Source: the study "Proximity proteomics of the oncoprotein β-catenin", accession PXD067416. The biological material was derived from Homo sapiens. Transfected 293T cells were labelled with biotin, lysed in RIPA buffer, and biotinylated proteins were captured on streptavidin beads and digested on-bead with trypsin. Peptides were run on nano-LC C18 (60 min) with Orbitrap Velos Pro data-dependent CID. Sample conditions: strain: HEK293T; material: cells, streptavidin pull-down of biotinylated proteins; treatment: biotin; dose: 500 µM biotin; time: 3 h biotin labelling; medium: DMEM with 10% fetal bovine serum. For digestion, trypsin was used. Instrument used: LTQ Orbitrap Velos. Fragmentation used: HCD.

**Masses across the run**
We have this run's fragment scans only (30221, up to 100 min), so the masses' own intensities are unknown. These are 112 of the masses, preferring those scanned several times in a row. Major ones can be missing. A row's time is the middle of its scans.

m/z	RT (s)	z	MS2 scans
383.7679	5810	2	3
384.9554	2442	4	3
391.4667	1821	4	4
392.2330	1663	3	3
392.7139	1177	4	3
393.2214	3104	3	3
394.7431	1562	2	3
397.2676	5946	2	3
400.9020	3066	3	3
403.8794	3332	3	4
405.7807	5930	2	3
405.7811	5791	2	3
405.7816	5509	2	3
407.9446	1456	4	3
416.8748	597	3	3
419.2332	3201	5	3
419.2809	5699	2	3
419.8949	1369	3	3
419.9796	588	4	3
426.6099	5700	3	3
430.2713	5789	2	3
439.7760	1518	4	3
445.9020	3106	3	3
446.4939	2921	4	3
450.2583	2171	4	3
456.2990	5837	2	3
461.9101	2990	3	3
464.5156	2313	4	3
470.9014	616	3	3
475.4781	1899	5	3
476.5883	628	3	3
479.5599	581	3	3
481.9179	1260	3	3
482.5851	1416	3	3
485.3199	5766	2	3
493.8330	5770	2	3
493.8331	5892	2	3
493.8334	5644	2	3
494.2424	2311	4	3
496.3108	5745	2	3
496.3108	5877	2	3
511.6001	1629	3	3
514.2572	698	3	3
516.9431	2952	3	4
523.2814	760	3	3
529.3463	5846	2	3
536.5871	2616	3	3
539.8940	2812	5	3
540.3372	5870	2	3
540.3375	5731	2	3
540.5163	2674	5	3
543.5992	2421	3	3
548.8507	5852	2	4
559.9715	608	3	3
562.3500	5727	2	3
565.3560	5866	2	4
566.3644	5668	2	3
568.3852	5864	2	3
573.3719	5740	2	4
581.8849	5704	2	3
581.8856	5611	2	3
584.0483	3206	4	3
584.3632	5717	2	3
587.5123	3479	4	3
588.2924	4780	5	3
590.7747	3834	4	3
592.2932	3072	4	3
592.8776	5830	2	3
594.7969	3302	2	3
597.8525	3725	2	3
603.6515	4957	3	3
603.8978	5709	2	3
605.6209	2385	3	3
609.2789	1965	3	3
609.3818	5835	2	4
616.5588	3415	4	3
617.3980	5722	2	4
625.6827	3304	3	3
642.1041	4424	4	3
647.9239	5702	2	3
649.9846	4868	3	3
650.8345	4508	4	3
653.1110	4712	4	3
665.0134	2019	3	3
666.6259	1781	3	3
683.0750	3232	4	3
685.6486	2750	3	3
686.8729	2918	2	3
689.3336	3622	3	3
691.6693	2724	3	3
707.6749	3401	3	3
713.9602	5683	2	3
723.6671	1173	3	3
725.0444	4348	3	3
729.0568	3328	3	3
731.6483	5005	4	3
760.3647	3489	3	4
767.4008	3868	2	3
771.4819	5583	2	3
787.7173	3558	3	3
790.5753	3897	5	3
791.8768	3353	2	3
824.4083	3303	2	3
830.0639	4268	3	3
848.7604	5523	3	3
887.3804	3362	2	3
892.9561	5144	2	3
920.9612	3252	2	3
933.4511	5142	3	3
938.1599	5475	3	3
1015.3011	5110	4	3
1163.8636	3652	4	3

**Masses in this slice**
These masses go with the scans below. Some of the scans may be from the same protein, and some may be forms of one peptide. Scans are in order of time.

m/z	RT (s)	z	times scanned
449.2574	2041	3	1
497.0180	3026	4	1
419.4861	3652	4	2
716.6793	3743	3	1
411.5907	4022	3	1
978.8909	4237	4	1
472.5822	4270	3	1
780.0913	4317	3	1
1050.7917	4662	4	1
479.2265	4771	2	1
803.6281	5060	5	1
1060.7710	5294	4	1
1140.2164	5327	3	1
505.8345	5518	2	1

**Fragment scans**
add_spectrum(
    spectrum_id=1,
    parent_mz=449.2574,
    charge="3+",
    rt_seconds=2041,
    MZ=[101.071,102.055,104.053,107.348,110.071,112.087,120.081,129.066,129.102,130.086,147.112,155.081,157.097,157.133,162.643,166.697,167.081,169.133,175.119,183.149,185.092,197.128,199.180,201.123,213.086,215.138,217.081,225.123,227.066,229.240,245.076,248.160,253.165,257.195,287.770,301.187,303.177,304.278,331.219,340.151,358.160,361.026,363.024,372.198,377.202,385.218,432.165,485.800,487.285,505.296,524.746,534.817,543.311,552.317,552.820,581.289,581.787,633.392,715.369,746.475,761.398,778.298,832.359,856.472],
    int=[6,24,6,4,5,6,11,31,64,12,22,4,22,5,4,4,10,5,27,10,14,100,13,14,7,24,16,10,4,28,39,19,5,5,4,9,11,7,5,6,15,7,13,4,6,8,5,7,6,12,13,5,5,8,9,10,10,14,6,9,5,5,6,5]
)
Putative peptide: EIDELIKKETK [confident, 99%]
Peak assignments:
y1 147.112
y2 248.160
y3 377.202
y4 505.296
y5 633.392
y6 746.475
y9 2+ 552.317
b3 358.160
y1-H2O 129.102
y1-NH3 130.086
y4-H2O 487.285
y8-H2O 2+ 485.800
y9-H2O 2+ 543.311
b2-H2O 225.123
b3-H2O 340.151
a1 102.055
a2 215.138
y9 2+ M+1 552.820

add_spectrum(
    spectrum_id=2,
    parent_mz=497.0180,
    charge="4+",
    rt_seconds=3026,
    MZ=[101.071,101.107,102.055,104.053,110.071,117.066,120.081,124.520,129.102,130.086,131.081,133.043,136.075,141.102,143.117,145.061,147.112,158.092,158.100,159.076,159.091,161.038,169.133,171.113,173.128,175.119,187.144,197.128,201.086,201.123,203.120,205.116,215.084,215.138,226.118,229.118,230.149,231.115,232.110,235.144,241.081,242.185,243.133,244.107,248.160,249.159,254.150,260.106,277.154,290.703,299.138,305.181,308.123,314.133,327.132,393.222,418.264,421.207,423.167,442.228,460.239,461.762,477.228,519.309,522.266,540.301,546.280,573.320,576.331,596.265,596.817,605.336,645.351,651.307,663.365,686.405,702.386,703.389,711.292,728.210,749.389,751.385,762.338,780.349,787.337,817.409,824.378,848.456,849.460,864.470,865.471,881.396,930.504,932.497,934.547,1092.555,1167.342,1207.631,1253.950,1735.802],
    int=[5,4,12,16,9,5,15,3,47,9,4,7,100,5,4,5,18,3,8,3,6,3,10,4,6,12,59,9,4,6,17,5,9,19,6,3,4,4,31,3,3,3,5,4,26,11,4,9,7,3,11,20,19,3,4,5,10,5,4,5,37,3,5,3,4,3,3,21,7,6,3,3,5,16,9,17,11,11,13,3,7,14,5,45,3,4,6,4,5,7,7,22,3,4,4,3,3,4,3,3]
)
Putative peptide: C[+57.0215]VYYRKPLLESGTLGTK [confident, 99%]
Peak assignments:
y1 147.112
y2 248.160
y3 305.181
y4 418.264
y5 519.309
y6 576.331
y7 663.365
b2 260.106
b3 423.167
y1-H2O 129.102
y1-NH3 130.086
y2-H2O 230.149
y4-NH3 2+ 201.123
y7-H2O 645.351
a1 133.043
a2 232.110
internal PLLES 540.301
imm. K 101.107
imm. E 102.055
imm. Y 136.075

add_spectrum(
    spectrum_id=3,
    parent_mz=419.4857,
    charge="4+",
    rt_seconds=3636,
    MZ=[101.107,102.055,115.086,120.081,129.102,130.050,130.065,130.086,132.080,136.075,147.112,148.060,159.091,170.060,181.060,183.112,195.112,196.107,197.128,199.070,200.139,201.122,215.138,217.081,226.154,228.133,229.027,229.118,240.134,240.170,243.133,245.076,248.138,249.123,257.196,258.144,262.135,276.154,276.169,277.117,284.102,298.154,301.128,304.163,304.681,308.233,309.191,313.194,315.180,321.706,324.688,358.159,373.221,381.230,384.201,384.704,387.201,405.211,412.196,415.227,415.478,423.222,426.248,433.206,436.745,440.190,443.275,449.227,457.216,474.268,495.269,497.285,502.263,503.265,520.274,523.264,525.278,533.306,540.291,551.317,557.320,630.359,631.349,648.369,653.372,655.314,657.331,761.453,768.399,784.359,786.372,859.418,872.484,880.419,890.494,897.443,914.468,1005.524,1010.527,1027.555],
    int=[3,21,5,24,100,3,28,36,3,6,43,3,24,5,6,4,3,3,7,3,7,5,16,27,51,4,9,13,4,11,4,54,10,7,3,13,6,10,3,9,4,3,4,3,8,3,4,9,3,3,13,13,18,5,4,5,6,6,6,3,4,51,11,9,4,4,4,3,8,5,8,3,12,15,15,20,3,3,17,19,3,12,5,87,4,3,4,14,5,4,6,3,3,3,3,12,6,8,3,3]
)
Putative peptide: IGLLDSEWIPVSFAK [fairly confident, 90%]
Peak assignments:
y1 147.112
y3 2+ 183.112
y5 551.317
y6 648.369
y6 2+ 324.688
y7 761.453
y7 2+ 381.230
y8 2+ 474.268
b8 914.468
y1-H2O 129.102
y1-NH3 130.086
y2-H2O 200.139
y2-NH3 201.122
y5-H2O 533.306
y6-H2O 630.359
y6-NH3 631.349
precursor-NH3 4+ 415.227
internal VSFA 405.211
internal PVSFA 502.263
imm. K 101.107
imm. E 102.055
imm. F 120.081
imm. W 159.091
precursor-NH3 4+ M+1 415.478

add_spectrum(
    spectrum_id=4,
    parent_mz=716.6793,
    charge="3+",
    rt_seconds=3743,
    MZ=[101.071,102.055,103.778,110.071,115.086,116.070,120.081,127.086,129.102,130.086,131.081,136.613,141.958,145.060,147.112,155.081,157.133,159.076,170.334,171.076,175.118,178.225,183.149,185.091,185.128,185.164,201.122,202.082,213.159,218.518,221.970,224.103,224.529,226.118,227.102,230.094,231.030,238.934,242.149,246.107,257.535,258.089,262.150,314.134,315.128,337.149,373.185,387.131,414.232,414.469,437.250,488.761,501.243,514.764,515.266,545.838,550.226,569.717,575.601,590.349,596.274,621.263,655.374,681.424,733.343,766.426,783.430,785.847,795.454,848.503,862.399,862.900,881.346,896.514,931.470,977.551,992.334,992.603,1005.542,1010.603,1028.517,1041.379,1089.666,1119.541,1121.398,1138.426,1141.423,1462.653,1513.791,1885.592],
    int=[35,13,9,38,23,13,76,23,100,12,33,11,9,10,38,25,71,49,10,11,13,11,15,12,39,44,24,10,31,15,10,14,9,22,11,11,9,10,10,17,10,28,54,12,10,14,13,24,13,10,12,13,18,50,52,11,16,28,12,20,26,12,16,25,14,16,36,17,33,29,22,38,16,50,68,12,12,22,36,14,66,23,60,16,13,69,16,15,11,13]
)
Putative peptide: ALGSPTKQLLPC[+57.0215]EMAC[+57.0215]NEK at M+1 [confident, 99%]
Peak assignments:
y1 147.112
y4 550.226
y5 621.263
y7 881.346
y8 1041.379
y9 1138.426
y9 2+ 569.717
b2 185.128
b3 242.149
b7 655.374
b8 783.430
b9 896.514
y1-H2O 129.102
y1-NH3 130.086
y9-NH3 1121.398
a2 157.133
internal PC[+57.0215]E 387.131
internal SPTK 414.232
internal PTKQLL 681.424
imm. Q 101.071
imm. E 102.055

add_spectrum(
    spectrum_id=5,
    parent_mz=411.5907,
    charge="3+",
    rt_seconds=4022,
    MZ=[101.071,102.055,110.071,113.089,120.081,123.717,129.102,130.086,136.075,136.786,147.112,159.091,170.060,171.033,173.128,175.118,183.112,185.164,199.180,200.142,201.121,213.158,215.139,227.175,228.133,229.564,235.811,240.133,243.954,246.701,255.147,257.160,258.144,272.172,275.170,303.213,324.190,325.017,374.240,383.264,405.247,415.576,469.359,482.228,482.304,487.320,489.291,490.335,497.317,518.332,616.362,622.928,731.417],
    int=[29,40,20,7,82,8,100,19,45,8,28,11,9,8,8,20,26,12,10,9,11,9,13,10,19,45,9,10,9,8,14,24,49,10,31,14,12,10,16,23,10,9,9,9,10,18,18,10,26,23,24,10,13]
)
Putative peptide: YKLLVELVQK [confident, 99%]
Peak assignments:
y1 147.112
y2 275.170
y3 374.240
y4 487.320
y5 616.362
b3 405.247
b4 518.332
y1-H2O 129.102
y1-NH3 130.086
y2-H2O 257.160
y2-NH3 258.144
a4 490.335
imm. Q 101.071
imm. E 102.055
imm. Y 136.075

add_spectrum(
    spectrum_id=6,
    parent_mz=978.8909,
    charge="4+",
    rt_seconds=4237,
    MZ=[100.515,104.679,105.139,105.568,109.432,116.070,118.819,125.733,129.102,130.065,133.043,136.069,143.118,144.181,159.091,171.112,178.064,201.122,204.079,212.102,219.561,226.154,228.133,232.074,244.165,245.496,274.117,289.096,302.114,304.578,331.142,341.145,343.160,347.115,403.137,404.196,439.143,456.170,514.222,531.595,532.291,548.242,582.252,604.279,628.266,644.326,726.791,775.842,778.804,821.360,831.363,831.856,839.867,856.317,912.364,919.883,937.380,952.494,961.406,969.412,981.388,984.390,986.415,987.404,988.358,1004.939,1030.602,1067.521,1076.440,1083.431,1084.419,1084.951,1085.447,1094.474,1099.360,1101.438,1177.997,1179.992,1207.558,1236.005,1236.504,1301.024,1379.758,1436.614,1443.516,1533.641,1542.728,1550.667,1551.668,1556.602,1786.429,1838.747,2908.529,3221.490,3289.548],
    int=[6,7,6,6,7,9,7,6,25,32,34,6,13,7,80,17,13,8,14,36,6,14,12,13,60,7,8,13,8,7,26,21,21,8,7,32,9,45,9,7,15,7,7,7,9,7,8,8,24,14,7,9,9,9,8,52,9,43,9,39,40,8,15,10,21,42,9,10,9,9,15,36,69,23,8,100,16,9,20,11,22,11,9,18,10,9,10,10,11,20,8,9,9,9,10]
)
Putative peptide: IGGDGNNKDDDPNEDWC[+57.0215]AVC[+57.0215]QNGGDLLC[+57.0215]C[+57.0215]EKC[+57.0215]PK at M+2 [confident, 98%]
Peak assignments:
y2 244.165
y3 404.196
y4 532.291
y6 821.360
y7 981.388
y8 1094.474
y9 1207.558
y9 2+ 604.279
y12 1436.614
y13 1550.667
y13 2+ 775.842
y14 2+ 839.867
y15 1838.747
y15 2+ 919.883
y16 2+ 969.412
y17 2+ 1004.939
y18 2+ 1084.951
y19 2+ 1177.997
y23 3+ 937.380
b2 171.112
b3 228.133
b4 343.160
b6 514.222
b7 628.266
b10 986.415
b11 1101.438
b15 1556.602
b15 2+ 778.804
y1-H2O 129.102
y2-H2O 226.154
y13-NH3 1533.641
y14-NH3 2+ 831.363
y18-NH3 2+ 1076.440
b11-H2O 1083.431
b11-NH3 1084.419
a2 143.118
internal C[+57.0215]A-CO 204.079
internal PN 212.102
internal C[+57.0215]A 232.074
internal DW-CO 274.117
internal C[+57.0215]Q 289.096
internal DW 302.114
internal C[+57.0215]AV 331.142
internal PNE 341.145
internal WC[+57.0215] 347.115
internal C[+57.0215]QN 403.137
internal DPNE 456.170
imm. C(cam) 133.043
imm. W 159.091
y18 2+ M+1 1085.447
y13 M+1 1551.668

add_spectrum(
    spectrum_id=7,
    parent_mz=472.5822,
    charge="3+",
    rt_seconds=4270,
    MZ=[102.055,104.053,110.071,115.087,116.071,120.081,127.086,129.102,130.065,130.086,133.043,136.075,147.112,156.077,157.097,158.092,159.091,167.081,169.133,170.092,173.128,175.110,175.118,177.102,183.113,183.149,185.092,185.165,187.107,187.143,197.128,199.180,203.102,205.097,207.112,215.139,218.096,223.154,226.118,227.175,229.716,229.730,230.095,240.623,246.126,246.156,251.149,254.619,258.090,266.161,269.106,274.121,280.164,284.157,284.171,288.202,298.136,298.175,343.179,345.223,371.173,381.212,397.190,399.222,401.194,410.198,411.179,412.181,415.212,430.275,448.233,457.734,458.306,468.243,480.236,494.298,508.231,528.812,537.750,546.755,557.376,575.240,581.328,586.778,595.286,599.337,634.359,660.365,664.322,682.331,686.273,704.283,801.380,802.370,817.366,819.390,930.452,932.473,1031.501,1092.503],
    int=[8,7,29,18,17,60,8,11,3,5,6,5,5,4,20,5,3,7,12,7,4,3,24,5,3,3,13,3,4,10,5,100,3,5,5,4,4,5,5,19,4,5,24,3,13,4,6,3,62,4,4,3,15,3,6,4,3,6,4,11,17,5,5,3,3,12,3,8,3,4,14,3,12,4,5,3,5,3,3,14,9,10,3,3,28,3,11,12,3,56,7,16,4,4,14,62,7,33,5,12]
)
Putative peptide: LLPC[+57.0215]LHSFC[+57.0215]LR [confident, 99%]
Peak assignments:
y1 175.118
y2 288.202
y3 448.233
y5 682.331
y6 819.390
y6 2+ 410.198
y7 932.473
y8 1092.503
y8 2+ 546.755
y9 2+ 595.286
y9 3+ 397.190
b2 227.175
y1-NH3 158.092
y5-H2O 664.322
y6-H2O 801.380
y6-NH3 802.370
y6-H2O 2+ 401.194
y7-H2O 2+ 457.734
y8-H2O 2+ 537.750
a2 199.180
internal LH-CO 223.154
internal PC[+57.0215]-CO 230.095
internal C[+57.0215]L-CO 246.126
internal LH 251.149
internal PC[+57.0215] 258.090
internal C[+57.0215]L 274.121
internal LPC[+57.0215] 371.173
internal C[+57.0215]LH 411.179
internal PC[+57.0215]LH 508.231
imm. H 110.071
imm. F 120.081
imm. C(cam) 133.043
Probable second peptide in the scan: SPVTTLLEC[+57.0215]MHK (3+, m/z 472.57): y1 147.112, b2 185.092, y2 284.171, y3 415.212, y4 575.240, b6 599.337, y5 704.283, y6 817.366, y7 930.452, y8 1031.501

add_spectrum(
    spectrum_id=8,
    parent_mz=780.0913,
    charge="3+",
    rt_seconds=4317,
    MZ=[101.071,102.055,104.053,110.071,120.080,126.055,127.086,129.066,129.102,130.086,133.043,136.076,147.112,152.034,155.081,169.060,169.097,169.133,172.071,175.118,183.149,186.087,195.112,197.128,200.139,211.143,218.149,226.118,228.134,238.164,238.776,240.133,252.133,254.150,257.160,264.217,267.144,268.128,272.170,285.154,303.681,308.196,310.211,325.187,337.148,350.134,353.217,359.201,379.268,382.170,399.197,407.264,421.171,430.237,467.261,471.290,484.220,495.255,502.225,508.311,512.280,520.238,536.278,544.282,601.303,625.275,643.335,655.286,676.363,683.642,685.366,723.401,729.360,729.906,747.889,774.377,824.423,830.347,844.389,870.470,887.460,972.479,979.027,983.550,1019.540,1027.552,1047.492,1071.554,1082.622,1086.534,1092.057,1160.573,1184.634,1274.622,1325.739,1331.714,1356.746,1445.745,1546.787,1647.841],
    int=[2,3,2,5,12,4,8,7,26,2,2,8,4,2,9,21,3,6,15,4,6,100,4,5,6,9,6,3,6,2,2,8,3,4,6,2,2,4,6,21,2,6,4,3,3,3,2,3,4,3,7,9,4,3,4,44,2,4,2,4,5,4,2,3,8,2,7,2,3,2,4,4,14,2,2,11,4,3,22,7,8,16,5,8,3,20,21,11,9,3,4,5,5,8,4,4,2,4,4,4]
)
Putative peptide: GQVPPLVTTNFLVKDQGNASPR [confident, 99%]
Peak assignments:
y1 175.118
y2 272.170
y3 359.201
y4 430.237
y5 544.282
y6 601.303
y7 729.360
y8 844.389
y9 972.479
y10 1071.554
y10 2+ 536.278
y11 1184.634
y13 1445.745
y14 1546.787
y15 1647.841
y15 2+ 824.423
y18 2+ 979.027
y19 2+ 1027.552
y19 3+ 685.366
b2 186.087
b3 285.154
b2-NH3 169.060
b3-H2O 267.144
b3-NH3 268.128
a3 257.160
internal VP-CO 169.133
internal GN 172.071
internal PL-CO 183.149
internal PP 195.112
internal VP 197.128
internal QV-CO 200.139
internal PL 211.143
internal QV 228.134
internal PPL 308.196
internal PLV 310.211
internal QVP 325.187
internal VPPL 407.264
internal PPLVT 508.311
imm. Q 101.071
imm. F 120.080

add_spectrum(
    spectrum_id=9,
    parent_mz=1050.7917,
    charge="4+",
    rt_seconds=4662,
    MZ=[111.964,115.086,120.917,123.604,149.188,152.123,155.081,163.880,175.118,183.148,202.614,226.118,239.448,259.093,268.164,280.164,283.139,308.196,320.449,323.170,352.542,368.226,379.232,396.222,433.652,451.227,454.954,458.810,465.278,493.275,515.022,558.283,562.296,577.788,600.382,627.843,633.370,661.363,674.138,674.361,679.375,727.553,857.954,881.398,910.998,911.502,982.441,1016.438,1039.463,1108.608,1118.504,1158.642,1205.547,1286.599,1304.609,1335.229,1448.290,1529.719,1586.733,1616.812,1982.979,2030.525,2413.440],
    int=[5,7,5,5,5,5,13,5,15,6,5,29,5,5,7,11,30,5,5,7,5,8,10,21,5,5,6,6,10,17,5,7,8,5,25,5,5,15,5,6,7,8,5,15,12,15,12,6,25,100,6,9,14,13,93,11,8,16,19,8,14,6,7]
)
Putative peptide: not identified

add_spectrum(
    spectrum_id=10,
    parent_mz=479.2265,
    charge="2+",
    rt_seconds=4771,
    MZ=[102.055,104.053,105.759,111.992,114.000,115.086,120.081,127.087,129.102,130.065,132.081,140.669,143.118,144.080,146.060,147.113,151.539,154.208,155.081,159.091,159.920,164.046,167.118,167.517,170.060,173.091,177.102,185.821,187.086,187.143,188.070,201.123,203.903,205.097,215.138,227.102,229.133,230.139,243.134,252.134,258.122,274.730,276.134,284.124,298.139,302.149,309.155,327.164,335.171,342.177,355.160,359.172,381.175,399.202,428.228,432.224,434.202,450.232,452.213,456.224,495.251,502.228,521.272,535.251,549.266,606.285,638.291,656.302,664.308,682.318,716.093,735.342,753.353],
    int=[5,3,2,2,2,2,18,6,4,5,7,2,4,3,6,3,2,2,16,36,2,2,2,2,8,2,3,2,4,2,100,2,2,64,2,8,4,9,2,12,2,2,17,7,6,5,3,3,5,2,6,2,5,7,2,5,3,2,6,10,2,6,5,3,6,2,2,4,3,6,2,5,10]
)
Putative peptide: FGPPGPEAW [confident, 99%]
Peak assignments:
y2 276.134
y4 502.228
y6 656.302
b2 205.097
b3 302.149
b4 399.202
b5 456.224
b7 682.318
b8 753.353
y2-H2O 258.122
y6-H2O 638.291
b2-H2O 187.086
b7-H2O 664.308
b8-H2O 735.342
a2 177.102
a5 428.228
internal GPP 252.134
internal GPE 284.124
internal PEA 298.139
internal GPPG 309.155
internal GPEA 355.160
internal PGPE 381.175
internal PGPEA 452.213
internal PPGPEA 549.266
imm. E 102.055
imm. F 120.081
imm. W 159.091

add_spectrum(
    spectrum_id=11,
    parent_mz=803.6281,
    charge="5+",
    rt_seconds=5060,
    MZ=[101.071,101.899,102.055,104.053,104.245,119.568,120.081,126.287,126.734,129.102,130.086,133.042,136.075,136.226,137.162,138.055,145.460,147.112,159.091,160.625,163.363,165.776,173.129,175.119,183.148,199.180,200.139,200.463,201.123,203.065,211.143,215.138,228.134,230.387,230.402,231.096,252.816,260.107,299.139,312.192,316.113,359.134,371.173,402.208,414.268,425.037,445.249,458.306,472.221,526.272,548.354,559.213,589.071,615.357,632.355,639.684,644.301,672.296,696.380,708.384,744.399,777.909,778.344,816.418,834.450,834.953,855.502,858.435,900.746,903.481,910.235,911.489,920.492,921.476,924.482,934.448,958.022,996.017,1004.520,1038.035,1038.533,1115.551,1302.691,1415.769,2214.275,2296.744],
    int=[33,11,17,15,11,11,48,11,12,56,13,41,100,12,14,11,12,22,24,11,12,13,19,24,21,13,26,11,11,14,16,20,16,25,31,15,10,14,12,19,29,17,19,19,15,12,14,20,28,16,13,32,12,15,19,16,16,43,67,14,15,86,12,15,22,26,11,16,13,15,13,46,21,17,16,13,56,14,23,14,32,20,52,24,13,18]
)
Putative peptide: AYRPGQHIQLVQYLATVC[+57.0215]PLTSTLGLQTAEDAKLEK at M+1 [fairly confident, 90%]
Peak assignments:
y1 147.112
y8 903.481
y9 1004.520
y12 1302.691
y13 1415.769
y13 2+ 708.384
y18 2+ 958.022
y19 2+ 1038.035
b9 2+ 526.272
b11 2+ 632.355
b12 2+ 696.380
b13 2+ 777.909
b14 2+ 834.450
b16 2+ 920.492
y1-H2O 129.102
y1-NH3 130.086
y10-NH3 1115.551
b16-H2O 2+ 911.489
internal PLT 312.192
internal AED 316.113
internal C[+57.0215]PL 371.173
internal C[+57.0215]PLT 472.221
imm. Q 101.071
imm. E 102.055
imm. C(cam) 133.042
imm. Y 136.075
b14 2+ M+1 834.953
y19 2+ M+1 1038.533

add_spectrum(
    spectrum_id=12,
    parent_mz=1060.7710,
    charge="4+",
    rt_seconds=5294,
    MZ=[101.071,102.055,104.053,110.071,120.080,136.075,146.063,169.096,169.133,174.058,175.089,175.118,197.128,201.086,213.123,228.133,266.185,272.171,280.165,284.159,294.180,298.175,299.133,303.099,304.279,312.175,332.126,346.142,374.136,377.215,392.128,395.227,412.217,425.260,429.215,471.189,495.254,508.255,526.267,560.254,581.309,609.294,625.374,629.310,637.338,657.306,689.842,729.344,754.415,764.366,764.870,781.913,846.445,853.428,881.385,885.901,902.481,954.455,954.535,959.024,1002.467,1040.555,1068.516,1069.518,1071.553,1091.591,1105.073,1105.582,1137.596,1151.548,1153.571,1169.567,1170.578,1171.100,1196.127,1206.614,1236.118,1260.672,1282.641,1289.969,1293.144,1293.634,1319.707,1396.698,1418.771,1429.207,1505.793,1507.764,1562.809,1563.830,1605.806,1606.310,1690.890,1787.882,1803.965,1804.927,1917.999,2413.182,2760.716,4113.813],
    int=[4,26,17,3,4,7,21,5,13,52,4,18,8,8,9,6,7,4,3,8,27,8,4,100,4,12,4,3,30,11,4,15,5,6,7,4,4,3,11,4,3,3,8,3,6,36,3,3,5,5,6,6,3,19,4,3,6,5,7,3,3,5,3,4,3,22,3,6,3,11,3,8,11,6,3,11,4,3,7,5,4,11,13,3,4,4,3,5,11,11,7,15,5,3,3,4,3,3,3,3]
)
Putative peptide: [+42.0106]-MEAPPVTMMPVTGGTINMMEYLLQGSVLDHSLESLIHR [confident, 99%]
Peak assignments:
y1 175.118
y2 312.175
y3 425.260
y5 625.374
y6 754.415
y8 954.535
y9 1091.591
y10 1206.614
y11 1319.707
y12 1418.771
y13 1505.793
y14 1562.809
y14 2+ 781.913
y15 1690.890
y16 1803.965
y16 2+ 902.481
y17 2+ 959.024
y18 2+ 1040.555
y19 2+ 1105.073
y21 2+ 1236.118
y22 2+ 1293.144
y27 2+ 1507.764
y29 2+ 1605.806
b1 174.058
b2 303.099
b3 374.136
b4 471.189
b8-H2O 881.385
a1 146.063
a3 346.142
internal AP 169.096
internal PV-CO 169.133
internal PV 197.128
internal EA 201.086
internal IN 228.133
internal PVT-H2O 280.165
internal PPV 294.180
internal PVT 298.175
internal MME 392.128
internal PPVT 395.227
internal PVTGG 412.217
internal PVTM 429.215
internal PPVTM 526.267
internal PVTMM 560.254
internal PPVTMM 657.306
imm. Q 101.071
imm. E 102.055
imm. M 104.053
imm. H 110.071
imm. Y 136.075
y19 2+ M+1 1105.582
y29 2+ M+1 1606.310

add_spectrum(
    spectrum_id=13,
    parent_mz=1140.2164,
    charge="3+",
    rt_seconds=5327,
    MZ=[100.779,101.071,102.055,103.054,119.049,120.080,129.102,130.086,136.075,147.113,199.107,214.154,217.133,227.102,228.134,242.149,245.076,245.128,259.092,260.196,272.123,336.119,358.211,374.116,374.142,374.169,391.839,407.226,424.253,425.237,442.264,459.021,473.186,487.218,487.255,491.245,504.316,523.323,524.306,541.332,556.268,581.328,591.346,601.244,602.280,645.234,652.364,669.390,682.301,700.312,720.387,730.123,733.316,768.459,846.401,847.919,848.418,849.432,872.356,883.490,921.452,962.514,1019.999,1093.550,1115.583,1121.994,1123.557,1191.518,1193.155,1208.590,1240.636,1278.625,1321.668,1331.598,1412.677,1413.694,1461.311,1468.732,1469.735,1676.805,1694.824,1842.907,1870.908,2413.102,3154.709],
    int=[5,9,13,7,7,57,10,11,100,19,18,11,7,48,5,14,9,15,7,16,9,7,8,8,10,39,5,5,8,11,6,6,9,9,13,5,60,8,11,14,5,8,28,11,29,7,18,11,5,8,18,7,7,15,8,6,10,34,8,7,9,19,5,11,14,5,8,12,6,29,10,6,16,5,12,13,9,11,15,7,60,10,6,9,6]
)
Putative peptide: QISLVGAVDEEVGDYFPEFLDMLEESPFLK at M+2 [confident, 99%]
Peak assignments:
y1 147.113
y2 260.196
y4 504.316
y5 591.346
y6 720.387
y7 849.432
y8 962.514
y9 1093.550
y10 1208.590
y11 1321.668
y12 1468.732
y14 1694.824
y14 2+ 847.919
y15 2+ 921.452
b2 242.149
b4 442.264
b5 541.332
b7 669.390
b8 768.459
b9 883.490
b12 1240.636
b14 1412.677
y1-H2O 129.102
y1-NH3 130.086
y14-H2O 1676.805
b4-H2O 424.253
b4-NH3 425.237
b5-H2O 523.323
b5-NH3 524.306
b6-NH3 581.328
b7-NH3 652.364
b11-H2O 1123.557
a1 101.071
a2 214.154
internal PE-CO 199.107
internal FP-CO 217.133
internal PE 227.102
internal VGA 228.134
internal DE 245.076
internal FP 245.128
internal EE 259.092
internal VGD 272.123
internal GDY 336.119
internal PFL 358.211
internal DEE 374.116
internal FPE 374.169
internal VDEE 473.186
internal PEFL 487.255
internal PEFLD 602.280
internal PEFLDM 733.316
imm. E 102.055
imm. F 120.080
imm. Y 136.075
y14 2+ M+1 848.418
y12 M+1 1469.735

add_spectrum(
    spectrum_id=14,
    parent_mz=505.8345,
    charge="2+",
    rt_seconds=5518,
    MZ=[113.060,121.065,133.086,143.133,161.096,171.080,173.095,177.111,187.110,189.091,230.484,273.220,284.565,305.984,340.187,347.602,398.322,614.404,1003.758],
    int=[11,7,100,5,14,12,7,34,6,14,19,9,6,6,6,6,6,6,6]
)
Putative peptide: unknown

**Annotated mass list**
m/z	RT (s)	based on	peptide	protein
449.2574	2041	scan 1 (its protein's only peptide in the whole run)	EIDELIKKETK	SBDS (rests on one peptide)
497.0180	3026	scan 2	C[+57.0215]VYYRKPLLESGTLGTK	UBA1
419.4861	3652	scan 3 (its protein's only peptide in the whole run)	IGLLDSEWIPVSFAK	AMIGO2 (rests on one peptide)
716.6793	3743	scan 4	ALGSPTKQLLPC[+57.0215]EMAC[+57.0215]NEK at M+1	NANS
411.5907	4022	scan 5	YKLLVELVQK	DNAJC1
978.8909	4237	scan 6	IGGDGNNKDDDPNEDWC[+57.0215]AVC[+57.0215]QNGGDLLC[+57.0215]C[+57.0215]EKC[+57.0215]PK at M+2	TRIM33
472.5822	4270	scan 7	LLPC[+57.0215]LHSFC[+57.0215]LR	TRIM33
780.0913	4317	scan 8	GQVPPLVTTNFLVKDQGNASPR	SEC24C
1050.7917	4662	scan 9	not assigned	-
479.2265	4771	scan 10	FGPPGPEAW	POLD1
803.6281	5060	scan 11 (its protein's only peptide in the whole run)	AYRPGQHIQLVQYLATVC[+57.0215]PLTSTLGLQTAEDAKLEK at M+1	CEP97 (rests on one peptide)
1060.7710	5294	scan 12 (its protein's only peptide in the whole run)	[+42.0106]-MEAPPVTMMPVTGGTINMMEYLLQGSVLDHSLESLIHR	MED18 (rests on one peptide)
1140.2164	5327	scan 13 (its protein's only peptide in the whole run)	QISLVGAVDEEVGDYFPEFLDMLEESPFLK at M+2	RSBN1L (or a close relative) (rests on one peptide)
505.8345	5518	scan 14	not assigned	-

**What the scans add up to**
- Scans 6 and 7: 2 peptides of E3 ubiquitin-protein ligase TRIM33 (TRIM33, Q9UPN9). These scans cover residues 142-152 and 874-907 of its 1127 residues.